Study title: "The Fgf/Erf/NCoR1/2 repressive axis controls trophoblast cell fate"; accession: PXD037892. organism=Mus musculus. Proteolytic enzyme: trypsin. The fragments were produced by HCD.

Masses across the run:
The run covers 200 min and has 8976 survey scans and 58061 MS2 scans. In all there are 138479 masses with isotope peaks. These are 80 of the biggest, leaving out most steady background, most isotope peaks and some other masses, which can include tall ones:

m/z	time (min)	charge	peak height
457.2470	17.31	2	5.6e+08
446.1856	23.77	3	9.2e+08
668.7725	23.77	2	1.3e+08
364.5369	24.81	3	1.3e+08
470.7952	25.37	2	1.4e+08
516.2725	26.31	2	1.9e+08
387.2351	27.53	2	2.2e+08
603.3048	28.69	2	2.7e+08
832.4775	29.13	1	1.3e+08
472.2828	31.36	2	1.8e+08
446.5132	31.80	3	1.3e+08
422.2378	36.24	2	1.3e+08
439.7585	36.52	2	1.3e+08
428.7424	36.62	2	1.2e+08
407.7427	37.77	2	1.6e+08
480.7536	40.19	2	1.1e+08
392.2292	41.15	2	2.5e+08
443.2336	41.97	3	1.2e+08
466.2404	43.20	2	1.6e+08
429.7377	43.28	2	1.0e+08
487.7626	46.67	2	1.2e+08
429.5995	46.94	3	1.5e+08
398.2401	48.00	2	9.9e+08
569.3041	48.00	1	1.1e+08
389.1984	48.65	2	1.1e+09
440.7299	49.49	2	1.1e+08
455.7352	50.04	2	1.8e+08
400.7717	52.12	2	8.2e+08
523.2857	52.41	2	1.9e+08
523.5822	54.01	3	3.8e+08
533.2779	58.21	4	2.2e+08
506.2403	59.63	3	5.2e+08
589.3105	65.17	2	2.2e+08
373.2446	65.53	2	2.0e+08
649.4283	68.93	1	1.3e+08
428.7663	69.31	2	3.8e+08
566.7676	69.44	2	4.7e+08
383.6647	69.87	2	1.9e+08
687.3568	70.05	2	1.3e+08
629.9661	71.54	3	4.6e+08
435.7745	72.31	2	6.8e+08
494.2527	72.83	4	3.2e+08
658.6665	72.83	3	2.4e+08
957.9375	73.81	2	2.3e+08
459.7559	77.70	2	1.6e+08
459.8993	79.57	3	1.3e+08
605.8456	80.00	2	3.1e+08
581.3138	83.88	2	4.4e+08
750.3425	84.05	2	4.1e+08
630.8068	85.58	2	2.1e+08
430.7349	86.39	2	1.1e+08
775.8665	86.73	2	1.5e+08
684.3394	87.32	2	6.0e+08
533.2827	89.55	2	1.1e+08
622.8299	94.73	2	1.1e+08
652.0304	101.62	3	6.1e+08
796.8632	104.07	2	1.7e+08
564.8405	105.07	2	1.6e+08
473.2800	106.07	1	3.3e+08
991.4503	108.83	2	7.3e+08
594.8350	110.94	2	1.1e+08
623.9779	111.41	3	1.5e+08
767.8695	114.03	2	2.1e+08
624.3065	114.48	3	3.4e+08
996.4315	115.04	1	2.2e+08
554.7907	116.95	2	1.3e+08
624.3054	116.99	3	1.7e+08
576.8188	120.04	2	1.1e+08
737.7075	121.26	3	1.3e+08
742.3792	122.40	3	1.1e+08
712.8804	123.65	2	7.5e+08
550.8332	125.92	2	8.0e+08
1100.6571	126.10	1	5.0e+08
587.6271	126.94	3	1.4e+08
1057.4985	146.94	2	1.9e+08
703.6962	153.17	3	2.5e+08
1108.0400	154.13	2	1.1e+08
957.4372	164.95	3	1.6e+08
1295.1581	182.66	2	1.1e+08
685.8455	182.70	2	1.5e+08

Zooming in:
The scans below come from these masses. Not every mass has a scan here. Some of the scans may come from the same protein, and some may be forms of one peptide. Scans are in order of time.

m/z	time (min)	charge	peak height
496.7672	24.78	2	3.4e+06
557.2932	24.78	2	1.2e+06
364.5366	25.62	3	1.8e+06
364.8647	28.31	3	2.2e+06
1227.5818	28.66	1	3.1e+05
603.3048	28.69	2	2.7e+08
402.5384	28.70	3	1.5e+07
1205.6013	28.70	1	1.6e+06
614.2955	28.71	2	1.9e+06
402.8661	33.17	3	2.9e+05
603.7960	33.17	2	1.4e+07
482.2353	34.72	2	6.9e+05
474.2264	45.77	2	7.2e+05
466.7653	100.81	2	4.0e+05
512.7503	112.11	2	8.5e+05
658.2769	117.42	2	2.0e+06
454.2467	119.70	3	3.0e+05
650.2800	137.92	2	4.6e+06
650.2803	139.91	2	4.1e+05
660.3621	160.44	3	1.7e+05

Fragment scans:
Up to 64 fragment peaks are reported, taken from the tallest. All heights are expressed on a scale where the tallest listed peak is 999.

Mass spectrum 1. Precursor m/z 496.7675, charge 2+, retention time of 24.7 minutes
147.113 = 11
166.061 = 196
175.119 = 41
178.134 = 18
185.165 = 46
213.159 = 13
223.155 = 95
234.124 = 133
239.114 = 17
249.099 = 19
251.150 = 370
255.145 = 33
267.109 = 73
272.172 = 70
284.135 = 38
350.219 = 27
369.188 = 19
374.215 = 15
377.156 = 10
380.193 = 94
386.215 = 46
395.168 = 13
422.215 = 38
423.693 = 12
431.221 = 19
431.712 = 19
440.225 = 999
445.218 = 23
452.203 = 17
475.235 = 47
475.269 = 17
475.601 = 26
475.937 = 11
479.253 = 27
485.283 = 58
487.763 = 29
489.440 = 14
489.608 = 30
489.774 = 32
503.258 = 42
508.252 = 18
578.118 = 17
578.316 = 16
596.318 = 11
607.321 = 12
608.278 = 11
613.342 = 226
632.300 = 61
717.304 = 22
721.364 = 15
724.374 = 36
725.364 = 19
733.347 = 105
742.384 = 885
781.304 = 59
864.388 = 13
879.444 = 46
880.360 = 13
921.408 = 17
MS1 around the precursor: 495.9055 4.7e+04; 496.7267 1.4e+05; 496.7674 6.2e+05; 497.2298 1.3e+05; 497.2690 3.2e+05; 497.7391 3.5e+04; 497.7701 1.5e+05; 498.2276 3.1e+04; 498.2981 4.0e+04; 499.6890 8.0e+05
Candidate: IHEQVNPR
Match confidence: 0.99
Next best: n/a
Peak labels:
147.113 = 11 <?>
166.061 = 196 <?>
175.119 = 41 <y1>
178.134 = 18 <?>
185.165 = 46 <?>
213.159 = 13 <?>
223.155 = 95 <a2>
234.124 = 133 <?>
239.114 = 17 <internal-HE-CO>
249.099 = 19 <internal-HE-H2O>
251.150 = 370 <b2>
255.145 = 33 <y2-NH3>
267.109 = 73 <internal-HE>
272.172 = 70 <y2>
284.135 = 38 <?>
350.219 = 27 <?>
369.188 = 19 <y3-NH3>
374.215 = 15 <?>
377.156 = 10 <internal-HEQ-H2O>
380.193 = 94 <b3>
386.215 = 46 <y3>
395.168 = 13 <internal-HEQ>
422.215 = 38 <?>
423.693 = 12 <?>
431.221 = 19 <y7-H2O++>
431.712 = 19 <y7-NH3++>
440.225 = 999 <y7++>
445.218 = 23 <?>
452.203 = 17 <?>
475.235 = 47 <?>
475.269 = 17 <?>
475.601 = 26 <?>
475.937 = 11 <?>
479.253 = 27 <?>
485.283 = 58 <y4>
487.763 = 29 <precursor-H2O++>
489.440 = 14 <?>
489.608 = 30 <?>
489.774 = 32 <?>
503.258 = 42 <?>
508.252 = 18 <b4>
578.118 = 17 <?>
578.316 = 16 <?>
596.318 = 11 <y5-NH3>
607.321 = 12 <b5>
608.278 = 11 <?>
613.342 = 226 <y5>
632.300 = 61 <?>
717.304 = 22 <?>
721.364 = 15 <b6>
724.374 = 36 <y6-H2O>
725.364 = 19 <y6-NH3>
733.347 = 105 <?>
742.384 = 885 <y6>
781.304 = 59 <?>
864.388 = 13 <?>
879.444 = 46 <y7>
880.360 = 13 <?>
921.408 = 17 <?>

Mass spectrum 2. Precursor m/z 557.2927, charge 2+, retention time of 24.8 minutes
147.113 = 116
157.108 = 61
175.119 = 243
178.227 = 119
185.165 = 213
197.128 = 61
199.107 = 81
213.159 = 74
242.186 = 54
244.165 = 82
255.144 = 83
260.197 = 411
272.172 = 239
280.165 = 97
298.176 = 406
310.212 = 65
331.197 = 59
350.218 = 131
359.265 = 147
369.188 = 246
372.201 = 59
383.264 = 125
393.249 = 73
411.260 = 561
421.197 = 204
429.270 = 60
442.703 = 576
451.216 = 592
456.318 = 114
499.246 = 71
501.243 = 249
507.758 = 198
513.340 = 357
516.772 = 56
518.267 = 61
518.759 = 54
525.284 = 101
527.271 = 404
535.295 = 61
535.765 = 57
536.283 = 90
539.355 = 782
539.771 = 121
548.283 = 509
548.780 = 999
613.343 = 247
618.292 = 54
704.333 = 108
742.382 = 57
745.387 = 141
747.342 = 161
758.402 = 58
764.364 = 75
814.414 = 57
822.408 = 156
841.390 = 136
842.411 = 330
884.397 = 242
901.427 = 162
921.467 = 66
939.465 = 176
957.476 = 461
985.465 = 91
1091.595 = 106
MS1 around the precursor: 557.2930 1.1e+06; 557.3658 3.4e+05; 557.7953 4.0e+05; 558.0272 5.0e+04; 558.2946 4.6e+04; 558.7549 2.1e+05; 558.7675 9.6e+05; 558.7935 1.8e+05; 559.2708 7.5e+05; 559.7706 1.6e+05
Compared with scan 1, this peptide measures about 121.05 Da heavier. The two peak together, so the shorter may have broken off the longer in the ion source. The peaks in common include that scan's y1, y2 and y5. Moved by the same mass: scan 1's b3 to 501.243 (b4 here), b6 to 842.411 (b7 here).
Candidate: VIHEQVNPR plus a sodium ion in place of a proton (+21.982 Da), site not determined
Match confidence: 0.90
Next best: n/a
Peak labels:
147.113 = 116 <?>
157.108 = 61 <y1-H2O>
175.119 = 243 <y1>
178.227 = 119 <?>
185.165 = 213 <a2>
197.128 = 61 <?>
199.107 = 81 <?>
213.159 = 74 <b2>
242.186 = 54 <?>
244.165 = 82 <?>
255.144 = 83 <y2-NH3>
260.197 = 411 <?>
272.172 = 239 <y2>
280.165 = 97 <?>
298.176 = 406 <?>
310.212 = 65 <?>
331.197 = 59 <?>
350.218 = 131 <b3>
359.265 = 147 <?>
369.188 = 246 <y3-NH3>
372.201 = 59 <?>
383.264 = 125 <?>
393.249 = 73 <?>
411.260 = 561 <?>
421.197 = 204 <?>
429.270 = 60 <?>
442.703 = 576 <y7-NH3++>
451.216 = 592 <y7++>
456.318 = 114 <?>
499.246 = 71 <y8-NH3++>
501.243 = 249 <b4>
507.758 = 198 <y8++>
513.340 = 357 <?>
516.772 = 56 <?>
518.267 = 61 <?>
518.759 = 54 <?>
525.284 = 101 <?>
527.271 = 404 <?>
535.295 = 61 <?>
535.765 = 57 <?>
536.283 = 90 <?>
539.355 = 782 <?>
539.771 = 121 <?>
548.283 = 509 <precursor-H2O++>
548.780 = 999 <precursor-NH3++>
613.343 = 247 <y5>
618.292 = 54 <?>
704.333 = 108 <?>
742.382 = 57 <?>
745.387 = 141 <?>
747.342 = 161 <y6-NH3>
758.402 = 58 <?>
764.364 = 75 <y6>
814.414 = 57 <a7>
822.408 = 156 <?>
841.390 = 136 <?>
842.411 = 330 <b7>
884.397 = 242 <y7-NH3>
901.427 = 162 <y7>
921.467 = 66 <?>
939.465 = 176 <b8>
957.476 = 461 <?>
985.465 = 91 <?>
1091.595 = 106 <?>

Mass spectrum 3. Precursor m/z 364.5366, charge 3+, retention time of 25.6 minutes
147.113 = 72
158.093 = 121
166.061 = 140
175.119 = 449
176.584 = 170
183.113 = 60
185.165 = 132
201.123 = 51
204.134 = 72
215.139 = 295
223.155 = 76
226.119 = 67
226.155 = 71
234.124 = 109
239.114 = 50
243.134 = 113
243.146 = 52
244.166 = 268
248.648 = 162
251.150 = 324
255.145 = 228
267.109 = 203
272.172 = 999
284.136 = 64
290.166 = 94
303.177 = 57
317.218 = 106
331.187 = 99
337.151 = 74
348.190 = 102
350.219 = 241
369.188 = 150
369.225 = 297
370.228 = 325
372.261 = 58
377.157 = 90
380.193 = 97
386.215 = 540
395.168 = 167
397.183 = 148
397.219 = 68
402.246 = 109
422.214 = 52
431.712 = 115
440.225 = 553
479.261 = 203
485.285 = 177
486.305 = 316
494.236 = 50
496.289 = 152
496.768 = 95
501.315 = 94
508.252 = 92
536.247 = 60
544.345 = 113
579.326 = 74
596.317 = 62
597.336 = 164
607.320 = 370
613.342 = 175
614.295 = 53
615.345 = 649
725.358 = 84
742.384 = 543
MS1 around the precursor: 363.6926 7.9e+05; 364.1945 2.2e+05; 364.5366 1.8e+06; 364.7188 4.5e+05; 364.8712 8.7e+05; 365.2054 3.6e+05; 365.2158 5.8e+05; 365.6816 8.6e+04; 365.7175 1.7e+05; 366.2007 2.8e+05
Compared with scan 2, this peptide measures about 21.98 Da lighter. Shared peaks include that scan's b3, y1, y2 and y5. Moved by the same mass, divided by the ion's charge: that scan's b4 to 479.261, y6 to 742.384, y7++ to 440.225, y8++ to 496.768.
Candidate: VIHEQVNPR
Match confidence: 0.99
Next best: n/a
Peak labels:
147.113 = 72 <?>
158.093 = 121 <y1-NH3>
166.061 = 140 <?>
175.119 = 449 <y1>
176.584 = 170 <?>
183.113 = 60 <?>
185.165 = 132 <a2>
201.123 = 51 <?>
204.134 = 72 <?>
215.139 = 295 <?>
223.155 = 76 <internal-IH-CO>
226.119 = 67 <?>
226.155 = 71 <?>
234.124 = 109 <?>
239.114 = 50 <internal-HE-CO>
243.134 = 113 <?>
243.146 = 52 <y4++>
244.166 = 268 <?>
248.648 = 162 <?>
251.150 = 324 <internal-IH>
255.145 = 228 <y2-NH3>
267.109 = 203 <internal-HE>
272.172 = 999 <y2>
284.136 = 64 <?>
290.166 = 94 <?>
303.177 = 57 <?>
317.218 = 106 <?>
331.187 = 99 <?>
337.151 = 74 <?>
348.190 = 102 <?>
350.219 = 241 <b3>
369.188 = 150 <y3-NH3>
369.225 = 297 <?>
370.228 = 325 <?>
372.261 = 58 <?>
377.157 = 90 <internal-HEQ-H2O>
380.193 = 97 <internal-IHE>
386.215 = 540 <y3>
395.168 = 167 <internal-HEQ>
397.183 = 148 <?>
397.219 = 68 <?>
402.246 = 109 <?>
422.214 = 52 <?>
431.712 = 115 <y7-NH3++>
440.225 = 553 <y7++>
479.261 = 203 <b4>
485.285 = 177 <y4>
486.305 = 316 <?>
494.236 = 50 <internal-HEQV>
496.289 = 152 <?>
496.768 = 95 <y8++>
501.315 = 94 <?>
508.252 = 92 <internal-IHEQ>
536.247 = 60 <?>
544.345 = 113 <?>
579.326 = 74 <a5>
596.317 = 62 <y5-NH3>
597.336 = 164 <?>
607.320 = 370 <b5>
613.342 = 175 <y5>
614.295 = 53 <?>
615.345 = 649 <?>
725.358 = 84 <y6-NH3>
742.384 = 543 <y6>

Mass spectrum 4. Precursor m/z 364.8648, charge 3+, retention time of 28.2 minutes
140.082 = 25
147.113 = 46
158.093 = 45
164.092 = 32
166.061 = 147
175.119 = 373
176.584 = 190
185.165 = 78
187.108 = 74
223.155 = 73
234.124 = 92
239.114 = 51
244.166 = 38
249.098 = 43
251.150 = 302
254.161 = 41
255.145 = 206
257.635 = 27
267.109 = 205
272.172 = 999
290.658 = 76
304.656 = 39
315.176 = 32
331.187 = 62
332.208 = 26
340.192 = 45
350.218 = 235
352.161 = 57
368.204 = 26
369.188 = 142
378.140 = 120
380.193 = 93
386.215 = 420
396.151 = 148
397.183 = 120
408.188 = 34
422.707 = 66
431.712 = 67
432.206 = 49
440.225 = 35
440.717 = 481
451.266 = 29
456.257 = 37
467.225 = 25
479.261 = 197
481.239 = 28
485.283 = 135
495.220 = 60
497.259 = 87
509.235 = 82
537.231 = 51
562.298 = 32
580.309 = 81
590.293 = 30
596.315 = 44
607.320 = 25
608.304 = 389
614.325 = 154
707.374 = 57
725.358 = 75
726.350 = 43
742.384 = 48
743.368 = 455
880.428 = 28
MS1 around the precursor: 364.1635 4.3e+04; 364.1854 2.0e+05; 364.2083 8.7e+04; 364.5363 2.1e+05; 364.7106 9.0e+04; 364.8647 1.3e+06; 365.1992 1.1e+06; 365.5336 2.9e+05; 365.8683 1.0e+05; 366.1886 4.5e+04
Relative to scan 3, this peptide measures about 0.98 Da heavier. The peaks in common include scan 3's b3, b4, y1, y2, y3 and y4. Shifted by that mass, divided by the ion's charge: that scan's b5 to 608.304, y5 to 614.325, y6 to 743.368, y7++ to 440.717, y8++ to 497.259.
Candidate: VIHEQ(deam)VNPR
Match confidence: 0.99
Next best: n/a
Peak labels:
140.082 = 25 <?>
147.113 = 46 <?>
158.093 = 45 <y1-NH3>
164.092 = 32 <?>
166.061 = 147 <?>
175.119 = 373 <y1>
176.584 = 190 <?>
185.165 = 78 <a2>
187.108 = 74 <?>
223.155 = 73 <internal-IH-CO>
234.124 = 92 <?>
239.114 = 51 <internal-HE-CO>
244.166 = 38 <?>
249.098 = 43 <internal-HE-H2O>
251.150 = 302 <internal-IH>
254.161 = 41 <y2-H2O>
255.145 = 206 <y2-NH3>
257.635 = 27 <?>
267.109 = 205 <internal-HE>
272.172 = 999 <y2>
290.658 = 76 <?>
304.656 = 39 <b5++>
315.176 = 32 <?>
331.187 = 62 <?>
332.208 = 26 <b3-H2O>
340.192 = 45 <?>
350.218 = 235 <b3>
352.161 = 57 <?>
368.204 = 26 <y3-H2O>
369.188 = 142 <y3-NH3>
378.140 = 120 <internal-HEQ(deam)-H2O>
380.193 = 93 <internal-IHE>
386.215 = 420 <y3>
396.151 = 148 <internal-HEQ(deam)>
397.183 = 120 <?>
408.188 = 34 <?>
422.707 = 66 <?>
431.712 = 67 <y7-H2O++>
432.206 = 49 <y7-NH3++>
440.225 = 35 <?>
440.717 = 481 <y7++>
451.266 = 29 <a4>
456.257 = 37 <?>
467.225 = 25 <?>
479.261 = 197 <b4>
481.239 = 28 <?>
485.283 = 135 <y4>
495.220 = 60 <internal-HEQ(deam)V>
497.259 = 87 <y8++>
509.235 = 82 <internal-IHEQ(deam)>
537.231 = 51 <?>
562.298 = 32 <?>
580.309 = 81 <a5>
590.293 = 30 <b5-H2O>
596.315 = 44 <?>
607.320 = 25 <?>
608.304 = 389 <b5>
614.325 = 154 <y5>
707.374 = 57 <b6>
725.358 = 75 <y6-H2O>
726.350 = 43 <?>
742.384 = 48 <?>
743.368 = 455 <y6>
880.428 = 28 <y7>

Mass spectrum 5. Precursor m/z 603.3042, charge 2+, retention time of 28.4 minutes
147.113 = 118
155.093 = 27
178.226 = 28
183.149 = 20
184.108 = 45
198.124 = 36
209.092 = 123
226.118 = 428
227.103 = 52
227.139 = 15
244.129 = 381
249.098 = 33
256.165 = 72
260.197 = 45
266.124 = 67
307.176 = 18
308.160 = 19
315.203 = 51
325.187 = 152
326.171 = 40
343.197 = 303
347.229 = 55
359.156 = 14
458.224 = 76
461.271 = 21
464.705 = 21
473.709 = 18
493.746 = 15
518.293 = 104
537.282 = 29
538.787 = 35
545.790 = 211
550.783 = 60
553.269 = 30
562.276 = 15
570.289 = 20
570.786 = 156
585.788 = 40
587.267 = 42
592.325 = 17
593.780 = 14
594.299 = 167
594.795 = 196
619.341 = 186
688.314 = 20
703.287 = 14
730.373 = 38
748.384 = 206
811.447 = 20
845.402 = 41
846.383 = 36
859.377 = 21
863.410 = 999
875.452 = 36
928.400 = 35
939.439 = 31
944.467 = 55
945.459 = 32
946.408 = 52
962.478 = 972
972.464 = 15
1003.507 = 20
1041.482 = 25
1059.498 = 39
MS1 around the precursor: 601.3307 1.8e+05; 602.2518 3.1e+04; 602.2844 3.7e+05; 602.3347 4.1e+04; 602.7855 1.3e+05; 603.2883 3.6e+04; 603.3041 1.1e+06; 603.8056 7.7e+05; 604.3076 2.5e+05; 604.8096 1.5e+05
Candidate: DKVDETGNSLK
Match confidence: 0.99
Next best: n/a
Peak labels:
147.113 = 118 <y1>
155.093 = 27 <?>
178.226 = 28 <?>
183.149 = 20 <?>
184.108 = 45 <?>
198.124 = 36 <?>
209.092 = 123 <?>
226.118 = 428 <b2-H2O>
227.103 = 52 <b2-NH3>
227.139 = 15 <?>
244.129 = 381 <b2>
249.098 = 33 <?>
256.165 = 72 <?>
260.197 = 45 <y2>
266.124 = 67 <?>
307.176 = 18 <?>
308.160 = 19 <?>
315.203 = 51 <a3>
325.187 = 152 <b3-H2O>
326.171 = 40 <b3-NH3>
343.197 = 303 <b3>
347.229 = 55 <y3>
359.156 = 14 <?>
458.224 = 76 <b4>
461.271 = 21 <y4>
464.705 = 21 <b9-H2O++>
473.709 = 18 <b9++>
493.746 = 15 <?>
518.293 = 104 <y5>
537.282 = 29 <y10-NH3++>
538.787 = 35 <?>
545.790 = 211 <y10++>
550.783 = 60 <?>
553.269 = 30 <?>
562.276 = 15 <?>
570.289 = 20 <?>
570.786 = 156 <?>
585.788 = 40 <?>
587.267 = 42 <b5>
592.325 = 17 <?>
593.780 = 14 <?>
594.299 = 167 <precursor-H2O++>
594.795 = 196 <precursor-NH3++>
619.341 = 186 <y6>
688.314 = 20 <b6>
703.287 = 14 <?>
730.373 = 38 <y7-H2O>
748.384 = 206 <y7>
811.447 = 20 <?>
845.402 = 41 <y8-H2O>
846.383 = 36 <y8-NH3>
859.377 = 21 <b8>
863.410 = 999 <y8>
875.452 = 36 <?>
928.400 = 35 <b9-H2O>
939.439 = 31 <?>
944.467 = 55 <y9-H2O>
945.459 = 32 <y9-NH3>
946.408 = 52 <b9>
962.478 = 972 <y9>
972.464 = 15 <?>
1003.507 = 20 <?>
1041.482 = 25 <b10-H2O>
1059.498 = 39 <b10>

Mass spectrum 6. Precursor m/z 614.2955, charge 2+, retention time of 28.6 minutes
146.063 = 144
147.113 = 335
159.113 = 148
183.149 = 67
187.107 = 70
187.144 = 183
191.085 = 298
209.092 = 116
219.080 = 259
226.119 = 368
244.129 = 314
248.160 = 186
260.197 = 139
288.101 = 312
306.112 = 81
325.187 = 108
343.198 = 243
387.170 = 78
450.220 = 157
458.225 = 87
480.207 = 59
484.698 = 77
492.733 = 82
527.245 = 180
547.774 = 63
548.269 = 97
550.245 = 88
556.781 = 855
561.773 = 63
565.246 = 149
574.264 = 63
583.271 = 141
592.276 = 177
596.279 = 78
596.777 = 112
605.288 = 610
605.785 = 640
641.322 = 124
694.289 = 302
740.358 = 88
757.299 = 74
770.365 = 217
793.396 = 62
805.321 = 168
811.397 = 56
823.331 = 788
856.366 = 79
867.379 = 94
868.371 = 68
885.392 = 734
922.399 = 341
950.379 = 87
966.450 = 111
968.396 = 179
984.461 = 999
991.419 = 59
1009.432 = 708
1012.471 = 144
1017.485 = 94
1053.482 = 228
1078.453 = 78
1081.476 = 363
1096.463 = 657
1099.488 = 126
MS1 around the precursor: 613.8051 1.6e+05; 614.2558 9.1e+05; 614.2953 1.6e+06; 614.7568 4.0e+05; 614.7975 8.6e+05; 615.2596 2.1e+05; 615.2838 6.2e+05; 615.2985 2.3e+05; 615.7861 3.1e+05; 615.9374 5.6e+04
Relative to scan 5, the neutral mass is about 21.98 Da heavier. Recurring here: scan 5's b2, b3, b4, y1 and y2. Moved by the same mass, divided by the ion's charge: scan 5's b9 to 968.396, b9++ to 484.698, b10 to 1081.476, y7 to 770.365, y8 to 885.392.
Candidate: DKVDETGNSLK with a sodium ion in place of a proton (+21.982 Da) (unlocalised)
Match confidence: 0.90
Next best: n/a
Peak labels:
146.063 = 144 <?>
147.113 = 335 <y1>
159.113 = 148 <?>
183.149 = 67 <?>
187.107 = 70 <?>
187.144 = 183 <?>
191.085 = 298 <?>
209.092 = 116 <?>
219.080 = 259 <?>
226.119 = 368 <b2-H2O>
244.129 = 314 <b2>
248.160 = 186 <?>
260.197 = 139 <y2>
288.101 = 312 <?>
306.112 = 81 <?>
325.187 = 108 <b3-H2O>
343.198 = 243 <b3>
387.170 = 78 <?>
450.220 = 157 <?>
458.225 = 87 <b4>
480.207 = 59 <?>
484.698 = 77 <b9++>
492.733 = 82 <y9++>
527.245 = 180 <?>
547.774 = 63 <y10-H2O++>
548.269 = 97 <y10-NH3++>
550.245 = 88 <?>
556.781 = 855 <y10++>
561.773 = 63 <?>
565.246 = 149 <?>
574.264 = 63 <?>
583.271 = 141 <?>
592.276 = 177 <?>
596.279 = 78 <?>
596.777 = 112 <?>
605.288 = 610 <precursor-H2O++>
605.785 = 640 <precursor-NH3++>
641.322 = 124 <?>
694.289 = 302 <?>
740.358 = 88 <?>
757.299 = 74 <?>
770.365 = 217 <y7>
793.396 = 62 <?>
805.321 = 168 <?>
811.397 = 56 <?>
823.331 = 788 <?>
856.366 = 79 <?>
867.379 = 94 <y8-H2O>
868.371 = 68 <y8-NH3>
885.392 = 734 <y8>
922.399 = 341 <?>
950.379 = 87 <b9-H2O>
966.450 = 111 <y9-H2O>
968.396 = 179 <b9>
984.461 = 999 <y9>
991.419 = 59 <?>
1009.432 = 708 <?>
1012.471 = 144 <?>
1017.485 = 94 <?>
1053.482 = 228 <a10>
1078.453 = 78 <?>
1081.476 = 363 <b10>
1096.463 = 657 <?>
1099.488 = 126 <?>

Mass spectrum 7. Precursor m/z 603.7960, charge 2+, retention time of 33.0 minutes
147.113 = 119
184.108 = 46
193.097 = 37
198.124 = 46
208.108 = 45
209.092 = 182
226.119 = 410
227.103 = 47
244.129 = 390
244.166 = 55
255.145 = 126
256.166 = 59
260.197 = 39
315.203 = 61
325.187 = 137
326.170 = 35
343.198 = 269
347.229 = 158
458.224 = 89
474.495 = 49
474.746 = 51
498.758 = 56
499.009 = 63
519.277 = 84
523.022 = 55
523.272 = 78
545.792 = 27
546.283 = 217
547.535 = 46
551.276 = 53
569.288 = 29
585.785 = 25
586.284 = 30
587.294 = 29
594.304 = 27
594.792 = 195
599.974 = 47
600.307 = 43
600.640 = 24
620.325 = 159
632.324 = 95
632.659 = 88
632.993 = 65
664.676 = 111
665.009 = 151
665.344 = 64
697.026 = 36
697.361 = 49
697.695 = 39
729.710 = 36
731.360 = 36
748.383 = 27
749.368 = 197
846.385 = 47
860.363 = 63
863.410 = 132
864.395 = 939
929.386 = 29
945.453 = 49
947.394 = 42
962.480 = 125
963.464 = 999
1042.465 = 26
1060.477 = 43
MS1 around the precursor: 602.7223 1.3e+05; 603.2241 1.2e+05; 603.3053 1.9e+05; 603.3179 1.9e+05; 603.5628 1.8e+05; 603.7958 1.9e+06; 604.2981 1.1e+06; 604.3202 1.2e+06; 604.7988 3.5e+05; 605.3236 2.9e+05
Against scan 5, this peptide measures about 0.98 Da heavier. Recurring here: scan 5's b2, b3, b4, y1, y2 and y3. Shifted by that mass: that scan's b8 to 860.363, b9 to 947.394, b10 to 1060.477, y5 to 519.277, y6 to 620.325.
Candidate: DKVDETGN(deam)SLK
Match confidence: 0.98
Next best: n/a
Peak labels:
147.113 = 119 <y1>
184.108 = 46 <?>
193.097 = 37 <?>
198.124 = 46 <?>
208.108 = 45 <?>
209.092 = 182 <?>
226.119 = 410 <b2-H2O>
227.103 = 47 <b2-NH3>
244.129 = 390 <b2>
244.166 = 55 <?>
255.145 = 126 <?>
256.166 = 59 <?>
260.197 = 39 <y2>
315.203 = 61 <a3>
325.187 = 137 <b3-H2O>
326.170 = 35 <b3-NH3>
343.198 = 269 <b3>
347.229 = 158 <y3>
458.224 = 89 <b4>
474.495 = 49 <?>
474.746 = 51 <?>
498.758 = 56 <?>
499.009 = 63 <?>
519.277 = 84 <y5>
523.022 = 55 <?>
523.272 = 78 <?>
545.792 = 27 <?>
546.283 = 217 <y10++>
547.535 = 46 <?>
551.276 = 53 <?>
569.288 = 29 <?>
585.785 = 25 <?>
586.284 = 30 <?>
587.294 = 29 <?>
594.304 = 27 <?>
594.792 = 195 <precursor-H2O++>
599.974 = 47 <?>
600.307 = 43 <?>
600.640 = 24 <?>
620.325 = 159 <y6>
632.324 = 95 <?>
632.659 = 88 <?>
632.993 = 65 <?>
664.676 = 111 <?>
665.009 = 151 <?>
665.344 = 64 <?>
697.026 = 36 <?>
697.361 = 49 <?>
697.695 = 39 <?>
729.710 = 36 <?>
731.360 = 36 <y7-H2O>
748.383 = 27 <?>
749.368 = 197 <y7>
846.385 = 47 <y8-H2O>
860.363 = 63 <b8>
863.410 = 132 <?>
864.395 = 939 <y8>
929.386 = 29 <b9-H2O>
945.453 = 49 <y9-H2O>
947.394 = 42 <b9>
962.480 = 125 <?>
963.464 = 999 <y9>
1042.465 = 26 <b10-H2O>
1060.477 = 43 <b10>

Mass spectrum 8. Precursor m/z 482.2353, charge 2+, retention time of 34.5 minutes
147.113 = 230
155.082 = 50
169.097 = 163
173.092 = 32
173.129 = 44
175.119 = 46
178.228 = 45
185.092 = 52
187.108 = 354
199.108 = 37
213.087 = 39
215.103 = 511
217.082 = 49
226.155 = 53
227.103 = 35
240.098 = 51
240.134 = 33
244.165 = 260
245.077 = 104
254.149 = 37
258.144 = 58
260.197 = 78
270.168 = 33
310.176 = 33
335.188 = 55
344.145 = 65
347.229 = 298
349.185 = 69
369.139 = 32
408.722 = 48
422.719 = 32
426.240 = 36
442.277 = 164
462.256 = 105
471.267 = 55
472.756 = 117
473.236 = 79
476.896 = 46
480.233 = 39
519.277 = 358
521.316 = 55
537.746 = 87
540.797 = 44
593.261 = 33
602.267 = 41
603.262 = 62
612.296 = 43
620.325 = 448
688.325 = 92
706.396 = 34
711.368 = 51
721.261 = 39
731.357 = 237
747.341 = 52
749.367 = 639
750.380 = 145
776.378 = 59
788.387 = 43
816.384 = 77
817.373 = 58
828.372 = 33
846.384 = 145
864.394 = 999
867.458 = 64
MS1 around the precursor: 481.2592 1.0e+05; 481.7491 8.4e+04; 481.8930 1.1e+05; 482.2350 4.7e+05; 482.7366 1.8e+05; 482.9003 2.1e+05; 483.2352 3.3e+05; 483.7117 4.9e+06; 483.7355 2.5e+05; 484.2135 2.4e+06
Against scan 7, the neutral mass is about 243.12 Da lighter. Recurring here: that scan's y1, y2, y3, y5, y6, y7 and y8. Shifted by that mass: that scan's b4 to 215.103 (b2 here).
Candidate: VDETGN(deam)SLK
Match confidence: 0.99
Next best: n/a
Peak labels:
147.113 = 230 <y1>
155.082 = 50 <?>
169.097 = 163 <?>
173.092 = 32 <?>
173.129 = 44 <?>
175.119 = 46 <?>
178.228 = 45 <?>
185.092 = 52 <?>
187.108 = 354 <a2>
199.108 = 37 <?>
213.087 = 39 <?>
215.103 = 511 <b2>
217.082 = 49 <internal-DE-CO>
226.155 = 53 <?>
227.103 = 35 <?>
240.098 = 51 <?>
240.134 = 33 <?>
244.165 = 260 <?>
245.077 = 104 <internal-DE>
254.149 = 37 <?>
258.144 = 58 <?>
260.197 = 78 <y2>
270.168 = 33 <?>
310.176 = 33 <?>
335.188 = 55 <?>
344.145 = 65 <b3>
347.229 = 298 <y3>
349.185 = 69 <?>
369.139 = 32 <?>
408.722 = 48 <?>
422.719 = 32 <?>
426.240 = 36 <?>
442.277 = 164 <?>
462.256 = 105 <y4>
471.267 = 55 <?>
472.756 = 117 <?>
473.236 = 79 <?>
476.896 = 46 <?>
480.233 = 39 <?>
519.277 = 358 <y5>
521.316 = 55 <?>
537.746 = 87 <?>
540.797 = 44 <?>
593.261 = 33 <?>
602.267 = 41 <?>
603.262 = 62 <?>
612.296 = 43 <?>
620.325 = 448 <y6>
688.325 = 92 <?>
706.396 = 34 <?>
711.368 = 51 <?>
721.261 = 39 <?>
731.357 = 237 <y7-H2O>
747.341 = 52 <?>
749.367 = 639 <y7>
750.380 = 145 <?>
776.378 = 59 <?>
788.387 = 43 <?>
816.384 = 77 <?>
817.373 = 58 <?>
828.372 = 33 <?>
846.384 = 145 <y8-H2O>
864.394 = 999 <y8>
867.458 = 64 <?>

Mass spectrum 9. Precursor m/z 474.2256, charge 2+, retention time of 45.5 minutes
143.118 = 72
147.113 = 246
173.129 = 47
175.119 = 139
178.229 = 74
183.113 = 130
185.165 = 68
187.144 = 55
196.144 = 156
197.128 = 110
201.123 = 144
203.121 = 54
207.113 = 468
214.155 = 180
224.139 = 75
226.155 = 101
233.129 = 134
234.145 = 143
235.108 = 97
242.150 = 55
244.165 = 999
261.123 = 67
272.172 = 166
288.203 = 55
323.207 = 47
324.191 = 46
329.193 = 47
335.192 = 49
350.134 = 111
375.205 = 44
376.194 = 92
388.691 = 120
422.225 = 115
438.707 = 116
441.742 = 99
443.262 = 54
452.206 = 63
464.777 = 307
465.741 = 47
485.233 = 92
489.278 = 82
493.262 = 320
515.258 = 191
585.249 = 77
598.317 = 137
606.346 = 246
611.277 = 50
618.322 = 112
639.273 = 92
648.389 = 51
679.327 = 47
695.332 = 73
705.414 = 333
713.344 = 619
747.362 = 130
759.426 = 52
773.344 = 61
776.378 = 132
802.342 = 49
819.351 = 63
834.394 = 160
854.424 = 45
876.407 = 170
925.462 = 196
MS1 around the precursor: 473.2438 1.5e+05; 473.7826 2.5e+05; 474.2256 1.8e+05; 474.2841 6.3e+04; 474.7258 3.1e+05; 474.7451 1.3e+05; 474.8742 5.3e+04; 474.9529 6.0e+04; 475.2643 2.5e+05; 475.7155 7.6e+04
Candidate: unknown

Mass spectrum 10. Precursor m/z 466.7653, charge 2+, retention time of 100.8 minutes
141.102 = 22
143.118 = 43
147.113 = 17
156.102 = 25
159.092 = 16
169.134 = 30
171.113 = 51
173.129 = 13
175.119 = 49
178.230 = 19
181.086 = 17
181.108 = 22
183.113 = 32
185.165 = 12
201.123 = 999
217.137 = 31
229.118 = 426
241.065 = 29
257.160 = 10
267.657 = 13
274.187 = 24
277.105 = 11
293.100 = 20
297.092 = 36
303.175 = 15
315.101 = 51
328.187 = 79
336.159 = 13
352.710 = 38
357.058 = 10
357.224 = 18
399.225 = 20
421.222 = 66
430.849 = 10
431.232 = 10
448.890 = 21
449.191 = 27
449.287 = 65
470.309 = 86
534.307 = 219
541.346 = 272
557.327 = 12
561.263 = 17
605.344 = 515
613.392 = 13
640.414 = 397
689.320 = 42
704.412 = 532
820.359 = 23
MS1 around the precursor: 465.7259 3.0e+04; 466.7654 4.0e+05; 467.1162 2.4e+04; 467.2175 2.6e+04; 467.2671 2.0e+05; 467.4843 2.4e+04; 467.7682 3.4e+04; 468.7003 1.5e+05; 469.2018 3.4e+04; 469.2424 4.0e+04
Candidate: DIVALM(ox)VR
Match confidence: 0.99
Next best: n/a
Peak labels:
141.102 = 22 <?>
143.118 = 43 <internal-VA-CO>
147.113 = 17 <?>
156.102 = 25 <?>
159.092 = 16 <?>
169.134 = 30 <?>
171.113 = 51 <internal-VA>
173.129 = 13 <?>
175.119 = 49 <y1>
178.230 = 19 <?>
181.086 = 17 <?>
181.108 = 22 <?>
183.113 = 32 <?>
185.165 = 12 <?>
201.123 = 999 <a2>
217.137 = 31 <?>
229.118 = 426 <b2>
241.065 = 29 <?>
257.160 = 10 <y2-NH3>
267.657 = 13 <y4++>
274.187 = 24 <y2>
277.105 = 11 <?>
293.100 = 20 <?>
297.092 = 36 <?>
303.175 = 15 <y5++>
315.101 = 51 <?>
328.187 = 79 <b3>
336.159 = 13 <?>
352.710 = 38 <y6++>
357.058 = 10 <?>
357.224 = 18 <y3-CH4SO>
399.225 = 20 <b4>
421.222 = 66 <y3>
430.849 = 10 <?>
431.232 = 10 <internal-VALM(ox)>
448.890 = 21 <?>
449.191 = 27 <?>
449.287 = 65 <?>
470.309 = 86 <y4-CH4SO>
534.307 = 219 <y4>
541.346 = 272 <y5-CH4SO>
557.327 = 12 <?>
561.263 = 17 <?>
605.344 = 515 <y5>
613.392 = 13 <?>
640.414 = 397 <y6-CH4SO>
689.320 = 42 <?>
704.412 = 532 <y6>
820.359 = 23 <?>

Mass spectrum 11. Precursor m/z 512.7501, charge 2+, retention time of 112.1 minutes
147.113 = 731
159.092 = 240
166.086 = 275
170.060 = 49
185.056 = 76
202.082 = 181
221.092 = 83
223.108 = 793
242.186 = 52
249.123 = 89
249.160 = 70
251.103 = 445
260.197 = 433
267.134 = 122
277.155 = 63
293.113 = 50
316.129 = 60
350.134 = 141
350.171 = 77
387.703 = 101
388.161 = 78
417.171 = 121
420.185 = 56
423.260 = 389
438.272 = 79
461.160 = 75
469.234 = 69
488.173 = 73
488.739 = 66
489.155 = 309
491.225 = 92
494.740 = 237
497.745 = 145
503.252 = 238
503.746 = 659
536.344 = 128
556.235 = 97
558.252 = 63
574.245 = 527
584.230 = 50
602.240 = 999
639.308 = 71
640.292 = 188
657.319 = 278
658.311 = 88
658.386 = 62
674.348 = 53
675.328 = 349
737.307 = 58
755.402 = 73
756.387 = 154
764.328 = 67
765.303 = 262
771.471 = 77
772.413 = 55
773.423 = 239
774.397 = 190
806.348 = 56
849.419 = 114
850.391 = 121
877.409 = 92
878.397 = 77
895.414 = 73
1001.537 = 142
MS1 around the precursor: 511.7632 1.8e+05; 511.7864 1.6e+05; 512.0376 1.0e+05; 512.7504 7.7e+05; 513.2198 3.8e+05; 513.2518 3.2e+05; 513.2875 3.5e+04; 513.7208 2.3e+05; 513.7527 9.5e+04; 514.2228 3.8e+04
Candidate: SYVDLYLK, carrying an aluminium ion in place of three protons (+23.958 Da) at an undetermined site
Match confidence: 0.90
Next best: n/a
Peak labels:
147.113 = 731 <y1>
159.092 = 240 <?>
166.086 = 275 <?>
170.060 = 49 <?>
185.056 = 76 <?>
202.082 = 181 <?>
221.092 = 83 <?>
223.108 = 793 <a2>
242.186 = 52 <y2-H2O>
249.123 = 89 <?>
249.160 = 70 <internal-LY-CO>
251.103 = 445 <b2>
260.197 = 433 <y2>
267.134 = 122 <?>
277.155 = 63 <internal-LY>
293.113 = 50 <?>
316.129 = 60 <?>
350.134 = 141 <?>
350.171 = 77 <b3>
387.703 = 101 <y6++>
388.161 = 78 <?>
417.171 = 121 <?>
420.185 = 56 <?>
423.260 = 389 <y3>
438.272 = 79 <?>
461.160 = 75 <a4>
469.234 = 69 <y7++>
488.173 = 73 <?>
488.739 = 66 <?>
489.155 = 309 <b4>
491.225 = 92 <?>
494.740 = 237 <?>
497.745 = 145 <?>
503.252 = 238 <?>
503.746 = 659 <precursor-H2O++>
536.344 = 128 <y4>
556.235 = 97 <?>
558.252 = 63 <?>
574.245 = 527 <a5>
584.230 = 50 <b5-H2O>
602.240 = 999 <b5>
639.308 = 71 <?>
640.292 = 188 <?>
657.319 = 278 <y5-H2O>
658.311 = 88 <?>
658.386 = 62 <?>
674.348 = 53 <?>
675.328 = 349 <y5>
737.307 = 58 <a6>
755.402 = 73 <?>
756.387 = 154 <y6-H2O>
764.328 = 67 <?>
765.303 = 262 <b6>
771.471 = 77 <?>
772.413 = 55 <?>
773.423 = 239 <?>
774.397 = 190 <y6>
806.348 = 56 <?>
849.419 = 114 <?>
850.391 = 121 <?>
877.409 = 92 <?>
878.397 = 77 <?>
895.414 = 73 <?>
1001.537 = 142 <?>

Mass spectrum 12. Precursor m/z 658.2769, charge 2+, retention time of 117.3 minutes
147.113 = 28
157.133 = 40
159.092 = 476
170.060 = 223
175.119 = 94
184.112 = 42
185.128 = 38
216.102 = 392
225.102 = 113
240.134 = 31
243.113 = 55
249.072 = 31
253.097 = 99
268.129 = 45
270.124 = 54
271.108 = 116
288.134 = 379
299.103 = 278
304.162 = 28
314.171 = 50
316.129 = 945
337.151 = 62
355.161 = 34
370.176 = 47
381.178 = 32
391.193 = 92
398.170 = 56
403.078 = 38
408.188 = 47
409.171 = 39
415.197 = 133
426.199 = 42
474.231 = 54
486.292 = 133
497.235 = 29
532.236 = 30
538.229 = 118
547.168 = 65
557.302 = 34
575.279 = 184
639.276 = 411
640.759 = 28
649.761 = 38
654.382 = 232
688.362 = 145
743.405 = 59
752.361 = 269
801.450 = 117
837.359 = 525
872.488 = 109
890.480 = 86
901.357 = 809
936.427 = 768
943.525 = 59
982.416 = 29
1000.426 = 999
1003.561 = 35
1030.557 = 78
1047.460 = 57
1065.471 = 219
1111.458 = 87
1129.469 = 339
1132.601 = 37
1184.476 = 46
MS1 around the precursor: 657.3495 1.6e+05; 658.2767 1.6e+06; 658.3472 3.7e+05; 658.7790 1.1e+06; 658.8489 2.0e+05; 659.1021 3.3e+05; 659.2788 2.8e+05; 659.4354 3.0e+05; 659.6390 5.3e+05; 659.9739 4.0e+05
Candidate: WEVC(mmts)LTM(ox)SER
Match confidence: 0.99
Next best: n/a
Peak labels:
147.113 = 28 <?>
157.133 = 40 <?>
159.092 = 476 <Imm-W>
170.060 = 223 <?>
175.119 = 94 <y1>
184.112 = 42 <?>
185.128 = 38 <?>
216.102 = 392 <?>
225.102 = 113 <?>
240.134 = 31 <?>
243.113 = 55 <?>
249.072 = 31 <internal-VC(mmts)>
253.097 = 99 <?>
268.129 = 45 <?>
270.124 = 54 <?>
271.108 = 116 <?>
288.134 = 379 <a2>
299.103 = 278 <?>
304.162 = 28 <y2>
314.171 = 50 <?>
316.129 = 945 <b2>
337.151 = 62 <?>
355.161 = 34 <?>
370.176 = 47 <?>
381.178 = 32 <?>
391.193 = 92 <y3>
398.170 = 56 <?>
403.078 = 38 <?>
408.188 = 47 <?>
409.171 = 39 <?>
415.197 = 133 <b3>
426.199 = 42 <?>
474.231 = 54 <y4-CH4SO>
486.292 = 133 <?>
497.235 = 29 <?>
532.236 = 30 <?>
538.229 = 118 <y4>
547.168 = 65 <?>
557.302 = 34 <?>
575.279 = 184 <y5-CH4SO>
639.276 = 411 <y5>
640.759 = 28 <?>
649.761 = 38 <precursor-NH3++>
654.382 = 232 <?>
688.362 = 145 <y6-CH4SO>
743.405 = 59 <?>
752.361 = 269 <y6>
801.450 = 117 <?>
837.359 = 525 <y7-CH4SO>
872.488 = 109 <?>
890.480 = 86 <?>
901.357 = 809 <y7>
936.427 = 768 <y8-CH4SO>
943.525 = 59 <?>
982.416 = 29 <y8-H2O>
1000.426 = 999 <y8>
1003.561 = 35 <?>
1030.557 = 78 <?>
1047.460 = 57 <?>
1065.471 = 219 <y9-CH4SO>
1111.458 = 87 <y9-H2O>
1129.469 = 339 <y9>
1132.601 = 37 <?>
1184.476 = 46 <?>

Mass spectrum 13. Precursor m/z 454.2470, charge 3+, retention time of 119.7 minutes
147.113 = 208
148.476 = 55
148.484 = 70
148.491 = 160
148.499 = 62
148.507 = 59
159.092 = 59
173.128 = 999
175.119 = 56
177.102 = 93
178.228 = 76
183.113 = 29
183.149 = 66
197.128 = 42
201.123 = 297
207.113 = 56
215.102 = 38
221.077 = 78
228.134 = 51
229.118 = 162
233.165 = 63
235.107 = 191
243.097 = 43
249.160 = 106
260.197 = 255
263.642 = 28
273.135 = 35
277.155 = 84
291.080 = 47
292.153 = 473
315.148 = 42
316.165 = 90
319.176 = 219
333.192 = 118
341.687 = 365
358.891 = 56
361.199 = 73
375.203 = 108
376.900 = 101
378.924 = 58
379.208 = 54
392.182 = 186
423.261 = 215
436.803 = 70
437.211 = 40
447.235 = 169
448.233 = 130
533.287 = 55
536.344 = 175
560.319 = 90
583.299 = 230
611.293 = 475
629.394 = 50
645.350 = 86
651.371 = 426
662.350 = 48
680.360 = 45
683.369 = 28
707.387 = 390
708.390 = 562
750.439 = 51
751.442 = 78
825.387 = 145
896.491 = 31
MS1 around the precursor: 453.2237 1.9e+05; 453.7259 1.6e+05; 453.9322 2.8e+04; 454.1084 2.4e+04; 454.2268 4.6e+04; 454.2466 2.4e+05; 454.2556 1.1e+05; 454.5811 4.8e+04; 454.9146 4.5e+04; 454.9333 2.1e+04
Relative to scan 11, the neutral mass is about 336.23 Da heavier. Recurring here: that scan's y1, y2, y3 and y4. Moved by the same mass: that scan's b4 to 825.387 (b7 here).
Candidate: GFRSYVDLYLK
Match confidence: 0.99
Next best: n/a
Peak labels:
147.113 = 208 <y1>
148.476 = 55 <?>
148.484 = 70 <?>
148.491 = 160 <?>
148.499 = 62 <?>
148.507 = 59 <?>
159.092 = 59 <?>
173.128 = 999 <?>
175.119 = 56 <?>
177.102 = 93 <a2>
178.228 = 76 <?>
183.113 = 29 <?>
183.149 = 66 <?>
197.128 = 42 <?>
201.123 = 297 <?>
207.113 = 56 <?>
215.102 = 38 <?>
221.077 = 78 <?>
228.134 = 51 <?>
229.118 = 162 <?>
233.165 = 63 <?>
235.107 = 191 <?>
243.097 = 43 <?>
249.160 = 106 <?>
260.197 = 255 <y2>
263.642 = 28 <?>
273.135 = 35 <?>
277.155 = 84 <?>
291.080 = 47 <?>
292.153 = 473 <?>
315.148 = 42 <?>
316.165 = 90 <?>
319.176 = 219 <?>
333.192 = 118 <?>
341.687 = 365 <?>
358.891 = 56 <?>
361.199 = 73 <b3>
375.203 = 108 <?>
376.900 = 101 <?>
378.924 = 58 <?>
379.208 = 54 <?>
392.182 = 186 <internal-DLY>
423.261 = 215 <y3>
436.803 = 70 <?>
437.211 = 40 <?>
447.235 = 169 <?>
448.233 = 130 <b4>
533.287 = 55 <?>
536.344 = 175 <y4>
560.319 = 90 <?>
583.299 = 230 <a5>
611.293 = 475 <b5>
629.394 = 50 <?>
645.350 = 86 <?>
651.371 = 426 <y5>
662.350 = 48 <?>
680.360 = 45 <?>
683.369 = 28 <?>
707.387 = 390 <?>
708.390 = 562 <?>
750.439 = 51 <y6>
751.442 = 78 <?>
825.387 = 145 <b7>
896.491 = 31 <?>

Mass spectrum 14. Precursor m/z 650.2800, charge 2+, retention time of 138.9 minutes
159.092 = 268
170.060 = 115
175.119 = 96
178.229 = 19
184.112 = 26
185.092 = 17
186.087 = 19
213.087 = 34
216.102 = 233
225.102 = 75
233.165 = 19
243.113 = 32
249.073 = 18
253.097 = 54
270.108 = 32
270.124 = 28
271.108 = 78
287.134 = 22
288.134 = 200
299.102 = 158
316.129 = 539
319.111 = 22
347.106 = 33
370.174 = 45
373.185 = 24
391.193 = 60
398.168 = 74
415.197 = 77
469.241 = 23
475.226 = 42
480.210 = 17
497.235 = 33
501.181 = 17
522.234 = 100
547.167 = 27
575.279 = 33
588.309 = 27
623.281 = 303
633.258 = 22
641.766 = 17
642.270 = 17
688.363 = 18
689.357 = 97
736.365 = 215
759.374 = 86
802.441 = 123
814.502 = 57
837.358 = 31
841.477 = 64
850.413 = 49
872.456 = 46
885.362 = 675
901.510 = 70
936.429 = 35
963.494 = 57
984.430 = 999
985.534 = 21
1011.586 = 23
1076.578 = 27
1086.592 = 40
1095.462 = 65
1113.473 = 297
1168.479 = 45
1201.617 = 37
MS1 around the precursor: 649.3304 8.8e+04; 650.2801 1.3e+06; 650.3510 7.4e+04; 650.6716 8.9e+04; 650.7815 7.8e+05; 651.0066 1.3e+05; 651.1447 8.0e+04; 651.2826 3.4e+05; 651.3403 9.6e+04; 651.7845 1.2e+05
Compared with scan 12, this peptide measures about 15.99 Da lighter. Shared peaks include that scan's b2, b3, y1 and y3. Shifted by that mass: that scan's y4 to 522.234, y5 to 623.281, y6 to 736.365, y7 to 885.362, y8 to 984.430.
Candidate: WEVC(mmts)LTMSER
Match confidence: 0.99
Next best: n/a
Peak labels:
159.092 = 268 <Imm-W>
170.060 = 115 <?>
175.119 = 96 <y1>
178.229 = 19 <?>
184.112 = 26 <?>
185.092 = 17 <?>
186.087 = 19 <?>
213.087 = 34 <?>
216.102 = 233 <?>
225.102 = 75 <?>
233.165 = 19 <?>
243.113 = 32 <?>
249.073 = 18 <internal-VC(mmts)>
253.097 = 54 <?>
270.108 = 32 <?>
270.124 = 28 <?>
271.108 = 78 <?>
287.134 = 22 <y2-NH3>
288.134 = 200 <a2>
299.102 = 158 <?>
316.129 = 539 <b2>
319.111 = 22 <?>
347.106 = 33 <?>
370.174 = 45 <?>
373.185 = 24 <y3-H2O>
391.193 = 60 <y3>
398.168 = 74 <?>
415.197 = 77 <b3>
469.241 = 23 <?>
475.226 = 42 <?>
480.210 = 17 <?>
497.235 = 33 <?>
501.181 = 17 <?>
522.234 = 100 <y4>
547.167 = 27 <?>
575.279 = 33 <?>
588.309 = 27 <?>
623.281 = 303 <y5>
633.258 = 22 <?>
641.766 = 17 <precursor-NH3++>
642.270 = 17 <precursor-NH3++ iso1>
688.363 = 18 <?>
689.357 = 97 <?>
736.365 = 215 <y6>
759.374 = 86 <?>
802.441 = 123 <?>
814.502 = 57 <?>
837.358 = 31 <?>
841.477 = 64 <?>
850.413 = 49 <?>
872.456 = 46 <?>
885.362 = 675 <y7>
901.510 = 70 <?>
936.429 = 35 <?>
963.494 = 57 <?>
984.430 = 999 <y8>
985.534 = 21 <?>
1011.586 = 23 <?>
1076.578 = 27 <?>
1086.592 = 40 <?>
1095.462 = 65 <y9-H2O>
1113.473 = 297 <y9>
1168.479 = 45 <?>
1201.617 = 37 <?>

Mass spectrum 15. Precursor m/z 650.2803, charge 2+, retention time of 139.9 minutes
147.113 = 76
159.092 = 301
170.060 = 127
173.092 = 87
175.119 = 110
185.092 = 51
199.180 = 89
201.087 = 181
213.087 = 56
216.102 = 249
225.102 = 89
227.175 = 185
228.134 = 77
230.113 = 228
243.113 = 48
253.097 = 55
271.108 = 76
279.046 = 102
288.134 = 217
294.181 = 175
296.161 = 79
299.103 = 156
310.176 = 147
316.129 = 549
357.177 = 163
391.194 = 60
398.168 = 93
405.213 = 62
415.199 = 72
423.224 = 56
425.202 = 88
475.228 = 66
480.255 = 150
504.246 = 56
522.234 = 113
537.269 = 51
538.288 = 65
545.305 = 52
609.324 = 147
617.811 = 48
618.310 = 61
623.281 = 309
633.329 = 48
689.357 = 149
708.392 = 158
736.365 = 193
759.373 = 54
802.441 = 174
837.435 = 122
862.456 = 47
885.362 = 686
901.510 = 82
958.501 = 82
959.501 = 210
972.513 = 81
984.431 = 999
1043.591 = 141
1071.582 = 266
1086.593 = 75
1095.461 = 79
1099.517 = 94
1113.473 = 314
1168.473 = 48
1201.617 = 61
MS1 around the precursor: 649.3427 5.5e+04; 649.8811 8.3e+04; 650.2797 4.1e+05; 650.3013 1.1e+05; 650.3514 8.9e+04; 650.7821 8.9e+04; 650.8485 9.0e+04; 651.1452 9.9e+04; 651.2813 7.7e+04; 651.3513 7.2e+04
The same precursor as scan 14. The peaks in common include scan 14's y1, y3, y4, y5, y6, y7, y8 and y9.
Candidate: WEVC(mmts)LTMSER
Match confidence: 0.99
Next best: n/a
Peak labels:
147.113 = 76 <?>
159.092 = 301 <Imm-W>
170.060 = 127 <?>
173.092 = 87 <?>
175.119 = 110 <y1>
185.092 = 51 <?>
199.180 = 89 <?>
201.087 = 181 <?>
213.087 = 56 <?>
216.102 = 249 <?>
225.102 = 89 <?>
227.175 = 185 <?>
228.134 = 77 <?>
230.113 = 228 <?>
243.113 = 48 <?>
253.097 = 55 <?>
271.108 = 76 <?>
279.046 = 102 <?>
288.134 = 217 <a2>
294.181 = 175 <?>
296.161 = 79 <?>
299.103 = 156 <?>
310.176 = 147 <?>
316.129 = 549 <b2>
357.177 = 163 <?>
391.194 = 60 <y3>
398.168 = 93 <?>
405.213 = 62 <?>
415.199 = 72 <b3>
423.224 = 56 <?>
425.202 = 88 <?>
475.228 = 66 <?>
480.255 = 150 <?>
504.246 = 56 <?>
522.234 = 113 <y4>
537.269 = 51 <?>
538.288 = 65 <?>
545.305 = 52 <?>
609.324 = 147 <?>
617.811 = 48 <?>
618.310 = 61 <?>
623.281 = 309 <y5>
633.329 = 48 <?>
689.357 = 149 <?>
708.392 = 158 <?>
736.365 = 193 <y6>
759.373 = 54 <?>
802.441 = 174 <?>
837.435 = 122 <?>
862.456 = 47 <?>
885.362 = 686 <y7>
901.510 = 82 <?>
958.501 = 82 <?>
959.501 = 210 <?>
972.513 = 81 <?>
984.431 = 999 <y8>
1043.591 = 141 <?>
1071.582 = 266 <?>
1086.593 = 75 <?>
1095.461 = 79 <y9-H2O>
1099.517 = 94 <?>
1113.473 = 314 <y9>
1168.473 = 48 <?>
1201.617 = 61 <?>
Likely also present: EAIC(mmts)EVALDYK (2+, m/z 650.30): 147.113: y1, 201.087: b2, 310.176: y2, 425.202: y3, 538.288: y4, 609.324: y5, 708.392: y6, 837.435: y7, 1099.517: y9

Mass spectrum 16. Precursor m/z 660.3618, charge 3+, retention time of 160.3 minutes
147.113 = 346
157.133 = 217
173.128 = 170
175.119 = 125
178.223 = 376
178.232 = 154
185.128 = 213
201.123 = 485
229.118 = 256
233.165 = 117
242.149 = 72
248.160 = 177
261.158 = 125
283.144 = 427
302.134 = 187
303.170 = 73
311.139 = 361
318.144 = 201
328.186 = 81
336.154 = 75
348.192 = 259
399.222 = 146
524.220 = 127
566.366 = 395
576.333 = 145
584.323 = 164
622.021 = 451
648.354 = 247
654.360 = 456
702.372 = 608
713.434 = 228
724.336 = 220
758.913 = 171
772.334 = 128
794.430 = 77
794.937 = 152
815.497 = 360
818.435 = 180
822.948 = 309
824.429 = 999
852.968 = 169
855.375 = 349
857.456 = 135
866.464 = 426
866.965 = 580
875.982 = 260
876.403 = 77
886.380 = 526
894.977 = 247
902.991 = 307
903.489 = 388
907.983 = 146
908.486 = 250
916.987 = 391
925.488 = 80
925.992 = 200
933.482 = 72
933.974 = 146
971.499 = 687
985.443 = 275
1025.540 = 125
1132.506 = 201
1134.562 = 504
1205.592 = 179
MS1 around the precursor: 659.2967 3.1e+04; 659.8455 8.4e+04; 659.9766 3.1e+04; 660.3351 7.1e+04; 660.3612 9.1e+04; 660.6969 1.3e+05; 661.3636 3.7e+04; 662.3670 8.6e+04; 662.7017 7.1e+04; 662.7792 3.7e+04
Relative to scan 10, the neutral mass is about 1046.55 Da heavier. The peaks in common include scan 10's b2, b3 and b4. Moved by the same mass, divided by the ion's charge: scan 10's y6++ to 875.982 (y16++ here).
Candidate: DIVALMVRRAYDIAGSTK
Match confidence: 0.99
Next best: n/a
Peak labels:
147.113 = 346 <y1>
157.133 = 217 <?>
173.128 = 170 <?>
175.119 = 125 <?>
178.223 = 376 <?>
178.232 = 154 <?>
185.128 = 213 <?>
201.123 = 485 <a2>
229.118 = 256 <b2>
233.165 = 117 <?>
242.149 = 72 <internal-IAG>
248.160 = 177 <y2>
261.158 = 125 <?>
283.144 = 427 <?>
302.134 = 187 <?>
303.170 = 73 <?>
311.139 = 361 <?>
318.144 = 201 <?>
328.186 = 81 <b3>
336.154 = 75 <?>
348.192 = 259 <?>
399.222 = 146 <b4>
524.220 = 127 <?>
566.366 = 395 <?>
576.333 = 145 <y6>
584.323 = 164 <y16+++>
622.021 = 451 <y17+++>
648.354 = 247 <?>
654.360 = 456 <precursor-H2O+++>
702.372 = 608 <b12++>
713.434 = 228 <?>
724.336 = 220 <?>
758.913 = 171 <b13++>
772.334 = 128 <?>
794.430 = 77 <b14++>
794.937 = 152 <?>
815.497 = 360 <?>
818.435 = 180 <?>
822.948 = 309 <b15++>
824.429 = 999 <?>
852.968 = 169 <?>
855.375 = 349 <?>
857.456 = 135 <b16-H2O++>
866.464 = 426 <b16++>
866.965 = 580 <b16++ iso1>
875.982 = 260 <y16++>
876.403 = 77 <?>
886.380 = 526 <?>
894.977 = 247 <?>
902.991 = 307 <?>
903.489 = 388 <?>
907.983 = 146 <b17-H2O++>
908.486 = 250 <b17-H2O++ iso1>
916.987 = 391 <b17++>
925.488 = 80 <?>
925.992 = 200 <?>
933.482 = 72 <?>
933.974 = 146 <?>
971.499 = 687 <?>
985.443 = 275 <?>
1025.540 = 125 <?>
1132.506 = 201 <?>
1134.562 = 504 <?>
1205.592 = 179 <?>
Likely also present: TSFVNFTDIC(mmts)K (2+, m/z 660.80): 336.154: b3, 524.220: y4, 772.334: y6, 886.380: y7, 985.443: y8

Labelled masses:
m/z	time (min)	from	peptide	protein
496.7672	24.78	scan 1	IHEQVNPR	Top2a
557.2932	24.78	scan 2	VIHEQVNPR and a sodium ion in place of a proton (+21.982 Da), position not fixed by the fragments	Top2a
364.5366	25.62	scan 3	VIHEQVNPR	Top2a
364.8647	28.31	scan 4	VIHEQ(deam)VNPR	Top2a
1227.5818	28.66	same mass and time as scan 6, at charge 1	DKVDETGNSLK plus a sodium ion in place of a proton (+21.982 Da), site not determined	Top2a
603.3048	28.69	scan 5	DKVDETGNSLK	Top2a
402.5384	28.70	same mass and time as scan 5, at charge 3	DKVDETGNSLK	Top2a
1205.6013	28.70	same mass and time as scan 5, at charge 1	DKVDETGNSLK	Top2a
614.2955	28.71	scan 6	DKVDETGNSLK and a sodium ion in place of a proton (+21.982 Da), position not fixed by the fragments	Top2a
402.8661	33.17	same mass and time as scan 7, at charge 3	DKVDETGN(deam)SLK	Top2a
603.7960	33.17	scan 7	DKVDETGN(deam)SLK	Top2a
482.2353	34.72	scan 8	VDETGN(deam)SLK	Top2a
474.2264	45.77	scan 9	not assigned	-
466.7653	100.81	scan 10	DIVALM(ox)VR	Top2a
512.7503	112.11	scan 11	SYVDLYLK with an aluminium ion in place of three protons (+23.958 Da) (unlocalised)	Top2a
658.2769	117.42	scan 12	WEVC(mmts)LTM(ox)SER	Top2a
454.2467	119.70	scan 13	GFRSYVDLYLK	Top2a
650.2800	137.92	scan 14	WEVC(mmts)LTMSER	Top2a
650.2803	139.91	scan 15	WEVC(mmts)LTMSER	Top2a
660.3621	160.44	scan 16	DIVALMVRRAYDIAGSTK	Top2a

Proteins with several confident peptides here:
- Scans 1, 2, 3, 4, 5, 6, 7, 8, 10, 11, 12, 13, 14, 15 and 16: 9 peptides of DNA topoisomerase 2-alpha (Top2a, Q01320). These scans cover residues 233-250 and 265-305 of its 1528 residues.